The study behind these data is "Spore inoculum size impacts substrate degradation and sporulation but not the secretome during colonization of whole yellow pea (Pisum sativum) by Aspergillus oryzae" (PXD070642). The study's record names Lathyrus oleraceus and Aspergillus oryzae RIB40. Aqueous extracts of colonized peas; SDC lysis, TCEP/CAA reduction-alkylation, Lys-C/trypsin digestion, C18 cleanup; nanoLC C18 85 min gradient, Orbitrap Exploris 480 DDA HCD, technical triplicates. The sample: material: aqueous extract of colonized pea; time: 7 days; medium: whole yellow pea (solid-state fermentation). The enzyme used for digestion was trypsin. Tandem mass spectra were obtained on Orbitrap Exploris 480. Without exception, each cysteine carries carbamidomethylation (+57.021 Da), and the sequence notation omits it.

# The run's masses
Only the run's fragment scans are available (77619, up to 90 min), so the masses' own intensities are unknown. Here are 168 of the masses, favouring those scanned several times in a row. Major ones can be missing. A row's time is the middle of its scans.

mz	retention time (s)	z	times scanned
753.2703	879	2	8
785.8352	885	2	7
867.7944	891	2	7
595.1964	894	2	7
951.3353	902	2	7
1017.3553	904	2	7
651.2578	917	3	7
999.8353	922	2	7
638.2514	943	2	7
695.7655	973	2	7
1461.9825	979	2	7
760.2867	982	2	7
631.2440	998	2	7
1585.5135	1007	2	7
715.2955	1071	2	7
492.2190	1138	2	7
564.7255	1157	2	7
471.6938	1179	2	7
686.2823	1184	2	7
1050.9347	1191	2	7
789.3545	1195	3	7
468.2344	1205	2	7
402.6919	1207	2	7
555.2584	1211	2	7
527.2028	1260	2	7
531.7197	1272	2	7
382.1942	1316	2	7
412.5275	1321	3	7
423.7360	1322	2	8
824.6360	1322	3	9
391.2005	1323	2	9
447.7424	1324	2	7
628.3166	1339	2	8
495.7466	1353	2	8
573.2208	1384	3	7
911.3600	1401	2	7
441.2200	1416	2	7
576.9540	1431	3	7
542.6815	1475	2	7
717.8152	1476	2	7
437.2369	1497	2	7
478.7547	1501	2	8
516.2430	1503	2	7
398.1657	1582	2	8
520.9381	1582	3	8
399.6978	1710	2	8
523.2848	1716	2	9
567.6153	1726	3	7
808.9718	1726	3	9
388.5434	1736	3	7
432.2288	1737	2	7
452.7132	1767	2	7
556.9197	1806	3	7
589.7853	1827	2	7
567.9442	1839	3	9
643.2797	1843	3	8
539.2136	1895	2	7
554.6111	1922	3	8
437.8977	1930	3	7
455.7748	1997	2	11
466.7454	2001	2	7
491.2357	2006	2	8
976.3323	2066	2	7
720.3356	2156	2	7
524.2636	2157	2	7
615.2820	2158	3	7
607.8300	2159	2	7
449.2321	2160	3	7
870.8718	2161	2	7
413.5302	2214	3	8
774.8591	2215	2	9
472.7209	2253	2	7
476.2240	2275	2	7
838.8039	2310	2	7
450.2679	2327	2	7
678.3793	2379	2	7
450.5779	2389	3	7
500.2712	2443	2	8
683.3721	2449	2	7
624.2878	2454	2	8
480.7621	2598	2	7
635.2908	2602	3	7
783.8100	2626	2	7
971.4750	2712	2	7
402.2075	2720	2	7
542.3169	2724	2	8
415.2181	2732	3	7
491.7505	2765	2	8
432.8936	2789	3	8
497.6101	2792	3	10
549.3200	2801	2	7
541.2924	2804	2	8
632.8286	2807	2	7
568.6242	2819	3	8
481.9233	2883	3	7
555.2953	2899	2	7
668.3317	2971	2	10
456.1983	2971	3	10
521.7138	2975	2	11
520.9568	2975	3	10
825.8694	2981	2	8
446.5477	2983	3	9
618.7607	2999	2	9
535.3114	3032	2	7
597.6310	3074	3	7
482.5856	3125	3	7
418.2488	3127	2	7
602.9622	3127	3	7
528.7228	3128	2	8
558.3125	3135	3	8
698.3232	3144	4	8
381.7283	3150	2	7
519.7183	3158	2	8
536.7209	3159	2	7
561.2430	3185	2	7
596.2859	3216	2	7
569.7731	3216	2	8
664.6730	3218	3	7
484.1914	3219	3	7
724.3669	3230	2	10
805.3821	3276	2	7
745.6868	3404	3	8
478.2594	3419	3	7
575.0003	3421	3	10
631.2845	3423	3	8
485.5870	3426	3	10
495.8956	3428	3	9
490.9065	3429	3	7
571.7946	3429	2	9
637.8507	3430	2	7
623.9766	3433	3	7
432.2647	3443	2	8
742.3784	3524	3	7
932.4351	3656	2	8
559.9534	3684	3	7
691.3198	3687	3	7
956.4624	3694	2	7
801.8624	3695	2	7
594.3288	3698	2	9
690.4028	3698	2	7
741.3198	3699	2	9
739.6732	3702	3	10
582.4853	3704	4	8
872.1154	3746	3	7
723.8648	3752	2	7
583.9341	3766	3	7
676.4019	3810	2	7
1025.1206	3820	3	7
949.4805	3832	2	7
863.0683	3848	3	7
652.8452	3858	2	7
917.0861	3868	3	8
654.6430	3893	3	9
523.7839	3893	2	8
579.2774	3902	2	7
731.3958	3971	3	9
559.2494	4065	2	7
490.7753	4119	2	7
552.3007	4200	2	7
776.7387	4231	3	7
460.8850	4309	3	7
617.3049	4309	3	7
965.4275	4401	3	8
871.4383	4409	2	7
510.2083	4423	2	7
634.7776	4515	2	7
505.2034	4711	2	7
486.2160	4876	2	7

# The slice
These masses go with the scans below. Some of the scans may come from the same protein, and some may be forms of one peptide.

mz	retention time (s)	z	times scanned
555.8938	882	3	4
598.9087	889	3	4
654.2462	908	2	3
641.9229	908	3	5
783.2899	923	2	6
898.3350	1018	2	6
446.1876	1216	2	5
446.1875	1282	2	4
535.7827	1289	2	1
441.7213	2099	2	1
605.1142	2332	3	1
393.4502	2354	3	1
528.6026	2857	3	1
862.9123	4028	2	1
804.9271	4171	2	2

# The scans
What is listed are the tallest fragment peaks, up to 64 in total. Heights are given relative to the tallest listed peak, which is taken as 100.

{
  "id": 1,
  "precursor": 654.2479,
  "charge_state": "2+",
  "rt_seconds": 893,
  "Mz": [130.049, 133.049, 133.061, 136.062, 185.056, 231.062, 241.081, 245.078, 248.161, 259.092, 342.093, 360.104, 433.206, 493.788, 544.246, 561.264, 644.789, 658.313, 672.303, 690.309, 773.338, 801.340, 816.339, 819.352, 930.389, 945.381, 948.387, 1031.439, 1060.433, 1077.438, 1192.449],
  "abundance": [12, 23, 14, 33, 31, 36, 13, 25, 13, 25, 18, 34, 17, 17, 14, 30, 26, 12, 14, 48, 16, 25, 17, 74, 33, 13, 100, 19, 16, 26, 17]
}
What each peak is: {"y4": 561.264, "y5 +E": 690.309, "y6 +E": 819.352, "b2 +EE": 259.092, "y4-NH3": 544.246, "y5-H2O": 672.303, "y6-H2O": 801.340, "b2-H2O": 241.081, "internal EDD-H2O": 342.093, "internal EDD": 360.104}
First choice: EEDDEEEEQR
Reliability: fairly high
Not ruled out: none

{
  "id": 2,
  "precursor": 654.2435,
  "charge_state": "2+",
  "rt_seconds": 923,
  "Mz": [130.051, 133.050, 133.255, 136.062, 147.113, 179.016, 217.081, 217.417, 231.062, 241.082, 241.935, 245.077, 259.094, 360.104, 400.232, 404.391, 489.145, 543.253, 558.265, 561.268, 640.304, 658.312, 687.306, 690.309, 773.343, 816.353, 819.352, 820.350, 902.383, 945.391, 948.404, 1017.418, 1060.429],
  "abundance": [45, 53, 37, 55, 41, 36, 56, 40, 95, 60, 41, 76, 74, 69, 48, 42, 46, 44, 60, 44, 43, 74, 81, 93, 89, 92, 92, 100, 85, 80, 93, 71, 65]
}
Same precursor as scan 1 and at about the same time. The peaks in common include scan 1's b2, y4, y5 and y6.
What each peak is: {"y4": 561.268, "y5 +E": 690.309, "y6 +E": 819.352, "b2 +EE": 259.094, "b4 +DD": 489.145, "y4-H2O": 543.253, "b2-H2O": 241.082, "internal EDD": 360.104}
First choice: EEDDEEEEQR
Reliability: fairly high
Not ruled out: none

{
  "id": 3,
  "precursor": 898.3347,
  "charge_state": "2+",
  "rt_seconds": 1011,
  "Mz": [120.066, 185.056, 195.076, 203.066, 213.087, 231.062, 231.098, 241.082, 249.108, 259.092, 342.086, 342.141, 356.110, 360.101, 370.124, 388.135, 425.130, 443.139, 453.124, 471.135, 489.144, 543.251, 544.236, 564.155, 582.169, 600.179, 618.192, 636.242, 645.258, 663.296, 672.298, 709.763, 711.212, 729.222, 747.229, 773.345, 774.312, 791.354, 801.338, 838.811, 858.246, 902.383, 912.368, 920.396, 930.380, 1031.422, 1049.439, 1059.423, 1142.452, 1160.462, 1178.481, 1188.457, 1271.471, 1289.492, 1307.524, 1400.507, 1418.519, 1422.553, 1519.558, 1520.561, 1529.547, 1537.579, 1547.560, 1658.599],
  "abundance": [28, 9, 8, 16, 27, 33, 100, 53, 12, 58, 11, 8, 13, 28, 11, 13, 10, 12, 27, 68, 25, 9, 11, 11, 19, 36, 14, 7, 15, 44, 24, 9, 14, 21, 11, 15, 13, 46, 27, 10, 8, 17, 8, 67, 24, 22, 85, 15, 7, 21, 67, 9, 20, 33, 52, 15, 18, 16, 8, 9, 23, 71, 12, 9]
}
Against scan 1, the neutral mass is about 488.17 Da heavier. Shared peaks include scan 1's b2. Moved by the same mass: scan 1's y4 to 1049.439 (y8 here), y5 to 1178.481 (y9 here), y6 to 1307.524 (y10 here).
What each peak is: {"y1 +T": 120.066, "y2 +E": 249.108, "y5 +REE": 663.296, "y6 +Q": 791.354, "y7 +E": 920.396, "y8 +E": 1049.439, "y9 +E": 1178.481, "y10 +E": 1307.524, "y11 +D": 1422.553, "y12 +D": 1537.579, "b2 +EE": 259.092, "b4 +DD": 489.144, "b5 +E": 618.192, "b6 +E": 747.229, "b11": 1418.519, "b11^2+": 709.763, "b12 +E": 1547.560, "b13^2+ +E": 838.811, "y6-H2O": 773.345, "y7-H2O": 902.383, "y8-H2O": 1031.422, "y9-H2O": 1160.462, "y10-H2O^2+": 645.258, "y12-H2O": 1519.558, "y12-NH3": 1520.561, "b2-H2O": 241.082, "b3-H2O": 356.110, "b4-H2O": 471.135, "b5-H2O": 600.179, "b6-H2O": 729.222, "b10-H2O": 1271.471, "b10-H2O^2+": 636.242, "b11-H2O": 1400.507, "b12-H2O": 1529.547, "b13-H2O": 1658.599, "a2": 231.098, "internal DD-CO": 203.066, "internal DD": 231.062, "internal EDD": 360.101, "internal EEE-H2O": 370.124, "internal EEE": 388.135, "internal EEQR": 543.251, "internal REEE": 544.236}
First choice: EEDDEEEEQREEET
Reliability: high
Not ruled out: none

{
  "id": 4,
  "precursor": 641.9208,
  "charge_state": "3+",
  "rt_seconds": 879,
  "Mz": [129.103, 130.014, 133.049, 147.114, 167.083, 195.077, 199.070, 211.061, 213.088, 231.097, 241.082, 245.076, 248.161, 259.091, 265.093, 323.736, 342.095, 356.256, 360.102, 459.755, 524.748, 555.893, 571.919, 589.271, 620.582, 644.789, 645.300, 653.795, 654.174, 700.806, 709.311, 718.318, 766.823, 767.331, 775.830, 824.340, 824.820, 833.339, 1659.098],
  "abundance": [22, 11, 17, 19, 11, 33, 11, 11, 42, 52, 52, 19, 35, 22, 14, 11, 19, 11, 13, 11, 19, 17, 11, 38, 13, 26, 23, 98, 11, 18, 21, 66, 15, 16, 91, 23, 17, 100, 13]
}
What each peak is: {"y1 +K": 147.114, "y2 +T": 248.161, "y8^2+": 524.748, "y9^2+ +E": 589.271, "y10^2+ +E": 653.795, "y11^2+ +E": 718.318, "y12^2+ +D": 775.830, "y13^2+ +D": 833.339, "y13^3+": 555.893, "b2 +EE": 259.091, "y1-H2O": 129.103, "y10-H2O^2+": 644.789, "y11-H2O^2+": 709.311, "y12-H2O^2+": 766.823, "y13-H2O^2+": 824.340, "y13-NH3^2+": 824.820, "b2-H2O": 241.082, "a2": 231.097, "internal ED": 245.076, "internal EDD-H2O": 342.095, "internal EDD": 360.102, "y12-H2O^2+ M+1": 767.331}
First choice: EEDDEEEEQREEETK
Reliability: high
Not ruled out: none

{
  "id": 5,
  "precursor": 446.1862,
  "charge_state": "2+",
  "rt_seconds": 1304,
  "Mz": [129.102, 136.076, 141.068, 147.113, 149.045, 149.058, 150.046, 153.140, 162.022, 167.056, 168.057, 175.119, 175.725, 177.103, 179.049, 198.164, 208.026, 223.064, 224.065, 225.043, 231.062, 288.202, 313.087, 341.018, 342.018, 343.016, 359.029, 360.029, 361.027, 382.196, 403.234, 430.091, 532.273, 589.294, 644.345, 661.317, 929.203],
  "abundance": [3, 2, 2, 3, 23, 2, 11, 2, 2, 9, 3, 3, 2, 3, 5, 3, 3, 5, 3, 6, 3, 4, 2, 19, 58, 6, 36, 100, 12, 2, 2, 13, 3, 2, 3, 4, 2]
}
What each peak is: {"y1 +R": 175.119, "y2 +L": 288.202, "y4 +DE": 532.273, "y5 +E": 661.317, "b2 +DD": 231.062}
First choice: DDEDELR
Reliability: fairly high
Not ruled out: none

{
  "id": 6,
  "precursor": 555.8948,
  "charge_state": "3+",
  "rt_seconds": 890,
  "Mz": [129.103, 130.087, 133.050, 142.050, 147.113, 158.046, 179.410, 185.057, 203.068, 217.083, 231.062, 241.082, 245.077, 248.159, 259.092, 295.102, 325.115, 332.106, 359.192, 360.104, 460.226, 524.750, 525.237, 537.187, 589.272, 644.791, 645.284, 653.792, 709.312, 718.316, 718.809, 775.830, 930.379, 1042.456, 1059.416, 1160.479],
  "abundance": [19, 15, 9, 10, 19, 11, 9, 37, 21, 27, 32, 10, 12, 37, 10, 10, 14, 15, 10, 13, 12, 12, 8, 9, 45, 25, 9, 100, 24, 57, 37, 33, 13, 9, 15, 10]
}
Compared with scan 4, this peptide measures about 258.08 Da lighter. The peaks in common include scan 4's y1, y2, y8^2+, y9^2+, y10^2+, y11^2+ and y12^2+.
What each peak is: {"y1 +K": 147.113, "y2 +T": 248.159, "y7^2+": 460.226, "y8^2+ +E": 524.750, "y9^2+ +E": 589.272, "y10^2+ +E": 653.792, "y11^2+ +E": 718.316, "y12^2+ +D": 775.830, "b2 +DD": 231.062, "b3 +E": 360.104, "y1-H2O": 129.103, "y1-NH3": 130.087, "y3-H2O": 359.192, "y10-H2O^2+": 644.791, "y10-NH3^2+": 645.284, "y11-H2O^2+": 709.312, "a2": 203.068, "a3": 332.106, "internal DE-CO": 217.083, "internal EE-H2O": 241.082, "internal DE": 245.077, "internal EE": 259.092}
First choice: DDEEEEQREEETK
Reliability: high
Not ruled out: none

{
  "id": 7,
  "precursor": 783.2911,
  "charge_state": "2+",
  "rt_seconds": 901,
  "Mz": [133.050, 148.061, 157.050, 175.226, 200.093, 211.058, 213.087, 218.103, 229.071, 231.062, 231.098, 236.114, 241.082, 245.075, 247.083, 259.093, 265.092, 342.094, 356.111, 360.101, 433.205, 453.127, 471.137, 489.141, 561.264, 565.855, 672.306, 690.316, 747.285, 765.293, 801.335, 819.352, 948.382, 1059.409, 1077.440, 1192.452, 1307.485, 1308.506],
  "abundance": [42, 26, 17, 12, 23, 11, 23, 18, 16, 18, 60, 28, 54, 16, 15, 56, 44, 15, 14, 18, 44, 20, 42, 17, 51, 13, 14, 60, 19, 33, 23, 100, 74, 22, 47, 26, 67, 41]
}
Against scan 3, the neutral mass is about 230.09 Da lighter. Recurring here: scan 3's b2 and b4. Shifted by that mass: that scan's y5 to 433.205 (y3 here), y6 to 561.264 (y4 here), y7 to 690.316 (y5 here), y8 to 819.352 (y6 here), y9 to 948.382 (y7 here).
What each peak is: {"y1 +E": 148.061, "y3 +RE": 433.205, "y4 +Q": 561.264, "y5 +E": 690.316, "y6 +E": 819.352, "y7 +E": 948.382, "y8 +E": 1077.440, "y9 +D": 1192.452, "y10 +D": 1307.485, "b2 +EE": 259.093, "b4 +DD": 489.141, "y5-H2O": 672.306, "y6-H2O": 801.335, "y8-H2O": 1059.409, "b2-H2O": 241.082, "b3-H2O": 356.111, "b4-H2O": 471.137, "a2": 231.098, "internal DD": 231.062, "internal ED": 245.075, "internal EDD-H2O": 342.094, "internal EDD": 360.101}
First choice: EEDDEEEEQREE
Reliability: high
Not ruled out: none

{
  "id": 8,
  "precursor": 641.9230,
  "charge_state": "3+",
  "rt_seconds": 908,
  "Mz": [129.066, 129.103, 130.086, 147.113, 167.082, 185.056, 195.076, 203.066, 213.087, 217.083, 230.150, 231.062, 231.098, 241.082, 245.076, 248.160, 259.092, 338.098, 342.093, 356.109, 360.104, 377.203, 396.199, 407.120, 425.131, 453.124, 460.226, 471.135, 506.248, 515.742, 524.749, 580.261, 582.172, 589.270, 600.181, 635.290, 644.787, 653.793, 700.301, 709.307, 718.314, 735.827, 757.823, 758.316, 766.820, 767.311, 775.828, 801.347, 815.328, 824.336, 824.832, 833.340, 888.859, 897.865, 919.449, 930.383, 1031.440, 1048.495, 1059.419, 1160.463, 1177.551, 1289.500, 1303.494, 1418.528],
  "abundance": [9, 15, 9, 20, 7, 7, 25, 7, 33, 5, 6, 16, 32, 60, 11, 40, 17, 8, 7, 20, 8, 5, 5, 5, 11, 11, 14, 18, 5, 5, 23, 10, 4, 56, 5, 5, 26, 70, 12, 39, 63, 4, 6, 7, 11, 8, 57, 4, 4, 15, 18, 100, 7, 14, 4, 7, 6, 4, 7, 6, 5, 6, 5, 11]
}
Same precursor as scan 4 and at about the same time. Shared peaks include scan 4's y1, y2, y8^2+, y9^2+, y10^2+, y11^2+, y12^2+ and y13^2+.
What each peak is: {"y1 +K": 147.113, "y2 +T": 248.160, "y3 +E": 377.203, "y4 +E": 506.248, "y5 +E": 635.290, "y6^2+ +R": 396.199, "y7 +Q": 919.449, "y7^2+": 460.226, "y8 +E": 1048.495, "y8^2+": 524.749, "y9^2+ +E": 589.270, "y10^2+ +E": 653.793, "y11^2+ +E": 718.314, "y12^2+ +D": 775.828, "y13^2+ +D": 833.340, "y14^2+ +E": 897.865, "b2 +EE": 259.092, "b11": 1418.528, "y1-H2O": 129.103, "y1-NH3": 130.086, "y2-H2O": 230.150, "y8-H2O^2+": 515.742, "y9-H2O^2+": 580.261, "y10-H2O^2+": 644.787, "y11-H2O^2+": 709.307, "y12-H2O^2+": 766.820, "y12-NH3^2+": 767.311, "y13-H2O^2+": 824.336, "y13-NH3^2+": 824.832, "y14-H2O^2+": 888.859, "b2-H2O": 241.082, "b3-H2O": 356.109, "b4-H2O": 471.135, "b5-H2O": 600.181, "a2": 231.098, "internal DD-CO": 203.066, "internal ED-CO": 217.083, "internal DD": 231.062, "internal ED": 245.076, "internal EDD-H2O": 342.093, "internal EDD": 360.104}
First choice: EEDDEEEEQREEETK
Reliability: high
Not ruled out: none

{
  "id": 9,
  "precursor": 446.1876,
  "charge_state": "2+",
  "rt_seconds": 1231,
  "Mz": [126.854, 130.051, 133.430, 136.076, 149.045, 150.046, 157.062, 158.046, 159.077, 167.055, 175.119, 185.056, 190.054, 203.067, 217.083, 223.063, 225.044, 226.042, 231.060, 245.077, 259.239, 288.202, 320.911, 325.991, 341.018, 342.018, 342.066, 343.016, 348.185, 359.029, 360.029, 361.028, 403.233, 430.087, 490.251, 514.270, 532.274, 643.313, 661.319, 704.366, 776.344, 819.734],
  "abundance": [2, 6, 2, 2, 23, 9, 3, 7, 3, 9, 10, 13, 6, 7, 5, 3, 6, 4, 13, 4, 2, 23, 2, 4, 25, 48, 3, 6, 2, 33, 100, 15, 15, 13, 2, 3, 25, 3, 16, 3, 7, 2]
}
Same precursor as scan 5. Shared peaks include scan 5's b2, y1, y2, y4 and y5.
What each peak is: {"y1 +R": 175.119, "y2 +L": 288.202, "y4 +DE": 532.274, "y5 +E": 661.319, "y6 +D": 776.344, "b2 +DD": 231.060, "y4-H2O": 514.270, "y5-H2O": 643.313, "a2": 203.067}
First choice: DDEDELR
Reliability: high
Not ruled out: none

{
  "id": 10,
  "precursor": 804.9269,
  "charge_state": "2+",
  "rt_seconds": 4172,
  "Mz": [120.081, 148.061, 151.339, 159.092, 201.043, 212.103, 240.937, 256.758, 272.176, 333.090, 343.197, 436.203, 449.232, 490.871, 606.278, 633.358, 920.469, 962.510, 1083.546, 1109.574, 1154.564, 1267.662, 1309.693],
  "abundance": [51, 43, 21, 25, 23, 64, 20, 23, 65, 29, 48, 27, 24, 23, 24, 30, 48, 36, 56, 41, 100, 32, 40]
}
What each peak is: none made
First choice: unidentified

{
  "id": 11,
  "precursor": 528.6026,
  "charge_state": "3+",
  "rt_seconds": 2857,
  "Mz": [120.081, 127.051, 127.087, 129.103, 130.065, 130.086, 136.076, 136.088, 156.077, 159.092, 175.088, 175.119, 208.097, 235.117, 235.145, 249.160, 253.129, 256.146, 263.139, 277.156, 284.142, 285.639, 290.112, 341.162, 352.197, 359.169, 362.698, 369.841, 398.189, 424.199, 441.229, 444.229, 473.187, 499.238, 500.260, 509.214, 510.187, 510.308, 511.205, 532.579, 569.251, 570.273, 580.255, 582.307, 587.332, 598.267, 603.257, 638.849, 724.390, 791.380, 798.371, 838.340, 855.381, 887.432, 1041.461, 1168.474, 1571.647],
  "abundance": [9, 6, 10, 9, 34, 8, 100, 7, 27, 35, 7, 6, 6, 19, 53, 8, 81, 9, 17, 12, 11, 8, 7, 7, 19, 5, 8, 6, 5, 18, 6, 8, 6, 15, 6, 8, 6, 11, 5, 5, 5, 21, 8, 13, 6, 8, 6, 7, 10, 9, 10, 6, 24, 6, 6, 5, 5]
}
What each peak is: {"y1 +R": 175.119, "y5": 587.332, "y6 +H": 724.390, "y6^2+": 362.698, "y7 +Y": 887.432, "y7^2+": 444.229, "y9^2+ +YL": 582.307, "y10^2+ +L": 638.849, "b8^2+": 499.238, "b2-H2O": 127.051, "b3-H2O": 290.112, "immonium Y": 136.076}
First choice: GSYLYLYHNAVQR
Reliability: high
Not ruled out: none

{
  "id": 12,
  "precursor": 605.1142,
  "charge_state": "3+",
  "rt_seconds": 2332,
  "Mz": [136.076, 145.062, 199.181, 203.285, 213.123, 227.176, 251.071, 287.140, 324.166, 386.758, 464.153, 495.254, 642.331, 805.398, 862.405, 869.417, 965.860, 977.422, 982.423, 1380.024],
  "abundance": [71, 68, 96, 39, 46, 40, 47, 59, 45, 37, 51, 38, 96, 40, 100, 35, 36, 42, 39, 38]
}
What each peak is: none made
First choice: unassigned

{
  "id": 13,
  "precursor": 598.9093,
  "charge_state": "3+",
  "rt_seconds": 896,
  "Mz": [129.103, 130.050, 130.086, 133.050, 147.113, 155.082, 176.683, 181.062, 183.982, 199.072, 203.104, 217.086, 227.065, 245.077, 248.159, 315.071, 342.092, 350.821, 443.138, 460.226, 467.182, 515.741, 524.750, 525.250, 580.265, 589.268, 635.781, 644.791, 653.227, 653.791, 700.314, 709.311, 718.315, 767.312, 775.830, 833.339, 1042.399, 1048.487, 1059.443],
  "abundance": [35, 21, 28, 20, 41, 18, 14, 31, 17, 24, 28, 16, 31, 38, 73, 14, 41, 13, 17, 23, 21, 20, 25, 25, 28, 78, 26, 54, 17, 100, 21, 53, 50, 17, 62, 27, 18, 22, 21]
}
Against scan 4, this peptide measures about 129.03 Da lighter. Recurring here: scan 4's y1, y2, y8^2+, y9^2+, y10^2+, y11^2+, y12^2+ and y13^2+.
What each peak is: {"y1 +K": 147.113, "y2 +T": 248.159, "y7^2+": 460.226, "y8 +E": 1048.487, "y8^2+": 524.750, "y9^2+ +E": 589.268, "y10^2+ +E": 653.791, "y11^2+ +E": 718.315, "y12^2+ +D": 775.830, "y13^2+ +D": 833.339, "b2 +ED": 245.077, "y1-H2O": 129.103, "y1-NH3": 130.086, "y8-H2O^2+": 515.741, "y9-H2O^2+": 580.265, "y10-H2O^2+": 644.791, "y11-H2O^2+": 709.311, "y12-NH3^2+": 767.312, "b2-H2O": 227.065, "b3-H2O": 342.092, "a2": 217.086, "y8^2+ M+1": 525.250}
First choice: EDDEEEEQREEETK
Reliability: high
Not ruled out: none

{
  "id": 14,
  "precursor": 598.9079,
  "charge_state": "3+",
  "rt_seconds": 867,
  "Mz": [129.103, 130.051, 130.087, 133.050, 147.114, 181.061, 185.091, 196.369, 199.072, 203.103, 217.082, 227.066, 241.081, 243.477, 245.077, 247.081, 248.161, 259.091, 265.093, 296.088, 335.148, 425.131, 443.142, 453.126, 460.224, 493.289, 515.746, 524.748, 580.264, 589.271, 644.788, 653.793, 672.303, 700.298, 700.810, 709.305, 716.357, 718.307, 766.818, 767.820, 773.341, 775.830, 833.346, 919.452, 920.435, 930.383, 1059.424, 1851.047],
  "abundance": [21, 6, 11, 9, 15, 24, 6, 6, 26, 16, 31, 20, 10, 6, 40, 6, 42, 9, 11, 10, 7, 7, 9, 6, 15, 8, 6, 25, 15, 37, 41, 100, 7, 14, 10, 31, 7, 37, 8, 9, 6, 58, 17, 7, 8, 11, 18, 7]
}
Same precursor as scan 13 and at about the same time. The peaks in common include that scan's y2, y7^2+, y8^2+, y9^2+, y10^2+, y11^2+, y12^2+ and y13^2+.
What each peak is: {"y1 +K": 147.114, "y2 +T": 248.161, "y7": 919.452, "y7^2+": 460.224, "y8^2+ +E": 524.748, "y9^2+ +E": 589.271, "y10^2+ +E": 653.793, "y11^2+ +E": 718.307, "y12^2+ +D": 775.830, "y13^2+ +D": 833.346, "b2 +ED": 245.077, "y1-H2O": 129.103, "y1-NH3": 130.087, "y8-H2O^2+": 515.746, "y9-H2O^2+": 580.264, "y10-H2O^2+": 644.788, "y11-H2O^2+": 709.305, "y12-H2O^2+": 766.818, "b2-H2O": 227.066, "a2": 217.082, "internal EE-H2O": 241.081, "internal EE": 259.091}
First choice: EDDEEEEQREEETK
Reliability: high
Not ruled out: none

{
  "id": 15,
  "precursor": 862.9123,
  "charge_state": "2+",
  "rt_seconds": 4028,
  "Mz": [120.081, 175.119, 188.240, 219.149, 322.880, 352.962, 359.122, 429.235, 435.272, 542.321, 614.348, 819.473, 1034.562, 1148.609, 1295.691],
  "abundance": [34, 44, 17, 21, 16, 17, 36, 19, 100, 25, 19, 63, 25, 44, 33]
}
What each peak is: {"y1 +R": 175.119, "y9": 1034.562, "y10 +N": 1148.609, "y11 +F": 1295.691, "b3 +DQD": 359.122, "immonium F": 120.081}
First choice: DQDAFNGALDQVYLR
Reliability: fairly high
Not ruled out: none

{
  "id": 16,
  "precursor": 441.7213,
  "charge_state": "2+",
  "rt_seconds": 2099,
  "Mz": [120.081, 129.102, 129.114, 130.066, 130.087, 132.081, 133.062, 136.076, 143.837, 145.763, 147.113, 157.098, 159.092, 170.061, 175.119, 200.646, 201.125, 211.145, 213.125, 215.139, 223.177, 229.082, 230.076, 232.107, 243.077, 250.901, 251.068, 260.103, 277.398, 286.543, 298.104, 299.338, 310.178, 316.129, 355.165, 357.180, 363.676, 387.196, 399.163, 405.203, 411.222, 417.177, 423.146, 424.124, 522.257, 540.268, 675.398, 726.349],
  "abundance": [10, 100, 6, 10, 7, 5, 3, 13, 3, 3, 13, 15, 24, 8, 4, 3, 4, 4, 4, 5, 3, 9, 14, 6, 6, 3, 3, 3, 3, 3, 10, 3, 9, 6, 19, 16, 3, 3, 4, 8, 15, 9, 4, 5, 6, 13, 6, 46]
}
What each peak is: {"y1 +K": 147.113, "y2 +Y": 310.178, "y3 +T": 411.222, "y4 +E": 540.268, "y5 +W": 726.349, "y5^2+": 363.676, "b2 +GV": 157.098, "y1-NH3": 130.087, "y4-H2O": 522.257, "y5-NH3^2+": 355.165, "a2": 129.102, "internal WE": 316.129, "internal WET": 417.177, "immonium Y": 136.076, "immonium W": 159.092}
First choice: GVWETYK
Reliability: high
Not ruled out: none

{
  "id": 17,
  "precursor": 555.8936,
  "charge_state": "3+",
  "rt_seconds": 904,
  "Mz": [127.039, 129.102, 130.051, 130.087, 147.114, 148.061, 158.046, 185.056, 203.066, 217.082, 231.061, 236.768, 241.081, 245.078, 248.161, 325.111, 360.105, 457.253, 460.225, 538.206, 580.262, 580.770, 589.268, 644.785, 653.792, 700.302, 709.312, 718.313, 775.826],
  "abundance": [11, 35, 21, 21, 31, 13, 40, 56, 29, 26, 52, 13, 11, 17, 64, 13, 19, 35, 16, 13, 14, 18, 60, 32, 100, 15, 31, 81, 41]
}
The same precursor as scan 6 and at about the same time. Recurring here: that scan's b3, y1, y2, y7^2+, y9^2+, y10^2+, y11^2+ and y12^2+.
What each peak is: {"y1 +K": 147.114, "y2 +T": 248.161, "y7^2+": 460.225, "y9^2+ +EE": 589.268, "y10^2+ +E": 653.792, "y11^2+ +E": 718.313, "y12^2+ +D": 775.826, "b2 +DD": 231.061, "b3 +E": 360.105, "y1-H2O": 129.102, "y1-NH3": 130.087, "y9-H2O^2+": 580.262, "y10-H2O^2+": 644.785, "y11-H2O^2+": 709.312, "a2": 203.066, "internal DE-CO": 217.082, "internal DE": 245.078}
First choice: DDEEEEQREEETK
Reliability: high
Not ruled out: none

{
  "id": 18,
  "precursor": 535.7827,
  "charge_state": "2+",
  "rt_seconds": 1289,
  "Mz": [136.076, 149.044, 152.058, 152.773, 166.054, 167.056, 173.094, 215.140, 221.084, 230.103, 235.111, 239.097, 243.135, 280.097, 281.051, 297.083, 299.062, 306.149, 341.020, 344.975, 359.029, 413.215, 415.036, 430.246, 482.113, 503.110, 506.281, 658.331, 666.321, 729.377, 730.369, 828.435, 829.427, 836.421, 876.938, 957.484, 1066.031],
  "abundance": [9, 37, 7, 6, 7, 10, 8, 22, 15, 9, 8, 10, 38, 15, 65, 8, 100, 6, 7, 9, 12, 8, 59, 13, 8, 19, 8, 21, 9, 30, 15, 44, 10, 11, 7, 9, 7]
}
What each peak is: {"y4": 430.246, "y6 +NN": 658.331, "y7 +A": 729.377, "y8 +V": 828.435, "y9 +E": 957.484, "b2 +IE": 243.135, "y4-NH3": 413.215, "a2": 215.140}
First choice: IEVANNPGTR
Reliability: high
Not ruled out: none

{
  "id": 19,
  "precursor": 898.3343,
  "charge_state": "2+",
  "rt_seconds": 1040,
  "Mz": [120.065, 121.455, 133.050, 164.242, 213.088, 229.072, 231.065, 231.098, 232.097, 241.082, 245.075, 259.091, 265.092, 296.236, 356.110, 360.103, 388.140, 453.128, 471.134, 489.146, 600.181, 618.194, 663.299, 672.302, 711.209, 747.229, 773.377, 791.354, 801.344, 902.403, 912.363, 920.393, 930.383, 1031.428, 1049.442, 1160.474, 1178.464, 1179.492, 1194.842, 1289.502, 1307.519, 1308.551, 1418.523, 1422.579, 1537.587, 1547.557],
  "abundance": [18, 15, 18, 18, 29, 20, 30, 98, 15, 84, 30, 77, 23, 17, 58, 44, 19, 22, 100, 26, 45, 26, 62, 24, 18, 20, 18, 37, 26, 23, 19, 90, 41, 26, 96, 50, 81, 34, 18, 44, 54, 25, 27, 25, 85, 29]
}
Same precursor as scan 3 and at about the same time. The peaks in common include scan 3's y1, y5, y6, y7, y8, y9, y10 and y12.
What each peak is: {"y1 +T": 120.065, "y5": 663.299, "y6 +Q": 791.354, "y7 +E": 920.393, "y8 +E": 1049.442, "y9 +E": 1178.464, "y10 +E": 1307.519, "y12 +DD": 1537.587, "b2 +EE": 259.091, "b4 +DD": 489.146, "b5 +E": 618.194, "b6 +E": 747.229, "b10": 1289.502, "b11 +E": 1418.523, "b12 +E": 1547.557, "y7-H2O": 902.403, "y8-H2O": 1031.428, "y9-H2O": 1160.474, "b2-H2O": 241.082, "b3-H2O": 356.110, "b4-H2O": 471.134, "b5-H2O": 600.181, "a2": 231.098, "internal ED": 245.075, "internal EDD": 360.103}
First choice: EEDDEEEEQREEET
Reliability: high
Not ruled out: none

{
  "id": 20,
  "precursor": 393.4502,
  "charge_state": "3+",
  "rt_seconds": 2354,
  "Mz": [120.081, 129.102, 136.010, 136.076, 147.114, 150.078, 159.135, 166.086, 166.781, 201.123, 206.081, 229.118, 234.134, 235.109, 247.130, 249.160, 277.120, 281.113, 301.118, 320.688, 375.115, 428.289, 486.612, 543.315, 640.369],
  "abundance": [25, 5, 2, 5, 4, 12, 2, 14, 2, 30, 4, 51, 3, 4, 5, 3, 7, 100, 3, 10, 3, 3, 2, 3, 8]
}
What each peak is: none made
First choice: unassigned

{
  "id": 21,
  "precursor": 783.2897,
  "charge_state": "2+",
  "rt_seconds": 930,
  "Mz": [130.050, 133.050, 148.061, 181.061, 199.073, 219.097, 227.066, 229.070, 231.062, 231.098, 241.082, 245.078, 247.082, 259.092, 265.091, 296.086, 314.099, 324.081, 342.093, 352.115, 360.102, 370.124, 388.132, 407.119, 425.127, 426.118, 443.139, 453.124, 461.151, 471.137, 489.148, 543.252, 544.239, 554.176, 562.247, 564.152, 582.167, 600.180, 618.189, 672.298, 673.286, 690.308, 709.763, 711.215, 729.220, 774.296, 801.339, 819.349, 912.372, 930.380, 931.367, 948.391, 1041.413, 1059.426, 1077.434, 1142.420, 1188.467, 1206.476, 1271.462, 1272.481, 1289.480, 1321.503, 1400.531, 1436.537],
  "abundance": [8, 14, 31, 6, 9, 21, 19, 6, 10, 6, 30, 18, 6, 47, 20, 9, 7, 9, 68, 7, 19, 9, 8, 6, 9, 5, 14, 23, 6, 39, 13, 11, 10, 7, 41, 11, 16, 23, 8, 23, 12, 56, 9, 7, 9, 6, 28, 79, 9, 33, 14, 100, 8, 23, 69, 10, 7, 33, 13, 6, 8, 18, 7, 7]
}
Same precursor as scan 7 and at about the same time. The peaks in common include scan 7's b2, b4, y1, y5, y6, y7 and y8.
What each peak is: {"y1 +E": 148.061, "y5": 690.308, "y6 +E": 819.349, "y7 +E": 948.391, "y8 +E": 1077.434, "y11 +EDD": 1436.537, "b2 +EE": 259.092, "b4 +DD": 489.148, "b5 +E": 618.189, "b10": 1289.480, "b11^2+ +E": 709.763, "y1-H2O": 130.050, "y4-H2O": 543.252, "y4-NH3": 544.239, "y5-H2O": 672.298, "y5-NH3": 673.286, "y6-H2O": 801.339, "y7-H2O": 930.380, "y7-NH3": 931.367, "y8-H2O": 1059.426, "b2-H2O": 241.082, "b4-H2O": 471.137, "b5-H2O": 600.180, "b6-H2O": 729.220, "b10-H2O": 1271.462, "a2": 231.098, "a4": 461.151, "internal ED-H2O": 227.066, "internal DD": 231.062, "internal ED": 245.078, "internal EDD-H2O": 342.093, "internal EDD": 360.102}
First choice: EEDDEEEEQREE
Reliability: high
Not ruled out: none

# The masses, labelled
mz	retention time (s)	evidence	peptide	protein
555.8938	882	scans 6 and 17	DDEEEEQREEETK	Cupin type-1 domain-containing protein (A0A9D5AEW2)
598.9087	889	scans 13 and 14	EDDEEEEQREEETK	Cupin type-1 domain-containing protein (A0A9D5AEW2)
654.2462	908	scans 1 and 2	EEDDEEEEQR	Cupin type-1 domain-containing protein (A0A9D5AEW2)
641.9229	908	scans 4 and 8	EEDDEEEEQREEETK	Cupin type-1 domain-containing protein (A0A9D5AEW2)
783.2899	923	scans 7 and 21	EEDDEEEEQREE	Cupin type-1 domain-containing protein (A0A9D5AEW2)
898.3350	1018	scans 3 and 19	EEDDEEEEQREEET	Cupin type-1 domain-containing protein (A0A9D5AEW2)
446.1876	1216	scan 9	DDEDELR	Cupin type-1 domain-containing protein (A0A9D5AEW2)
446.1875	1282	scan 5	DDEDELR	Cupin type-1 domain-containing protein (A0A9D5AEW2)
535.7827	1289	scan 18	IEVANNPGTR	DNA, SC005 (Q2UPP4)
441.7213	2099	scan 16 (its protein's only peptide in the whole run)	GVWETYK	DNA, SC011 (Q2U0Y4) (rests on one peptide)
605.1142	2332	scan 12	unknown	-
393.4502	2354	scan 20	unknown	-
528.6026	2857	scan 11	GSYLYLYHNAVQR	DNA, SC005 (Q2UPP4)
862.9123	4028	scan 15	DQDAFNGALDQVYLR	DNA, SC005 (Q2UPP4)
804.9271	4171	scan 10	unknown	-

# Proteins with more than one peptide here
- Scans 1, 2, 3, 4, 5, 6, 7, 8, 9, 13, 14, 17, 19 and 21: 7 peptides of Cupin type-1 domain-containing protein (KIW84_050650, A0A9D5AEW2, Pisum sativum). These scans cover residues 139-145 and 335-349 of its 463 residues.
- Scans 11, 15 and 18: 3 peptides of DNA, SC005 (AO090005001564, Q2UPP4). These scans cover residues 36-48 and 52-76 of its 493 residues.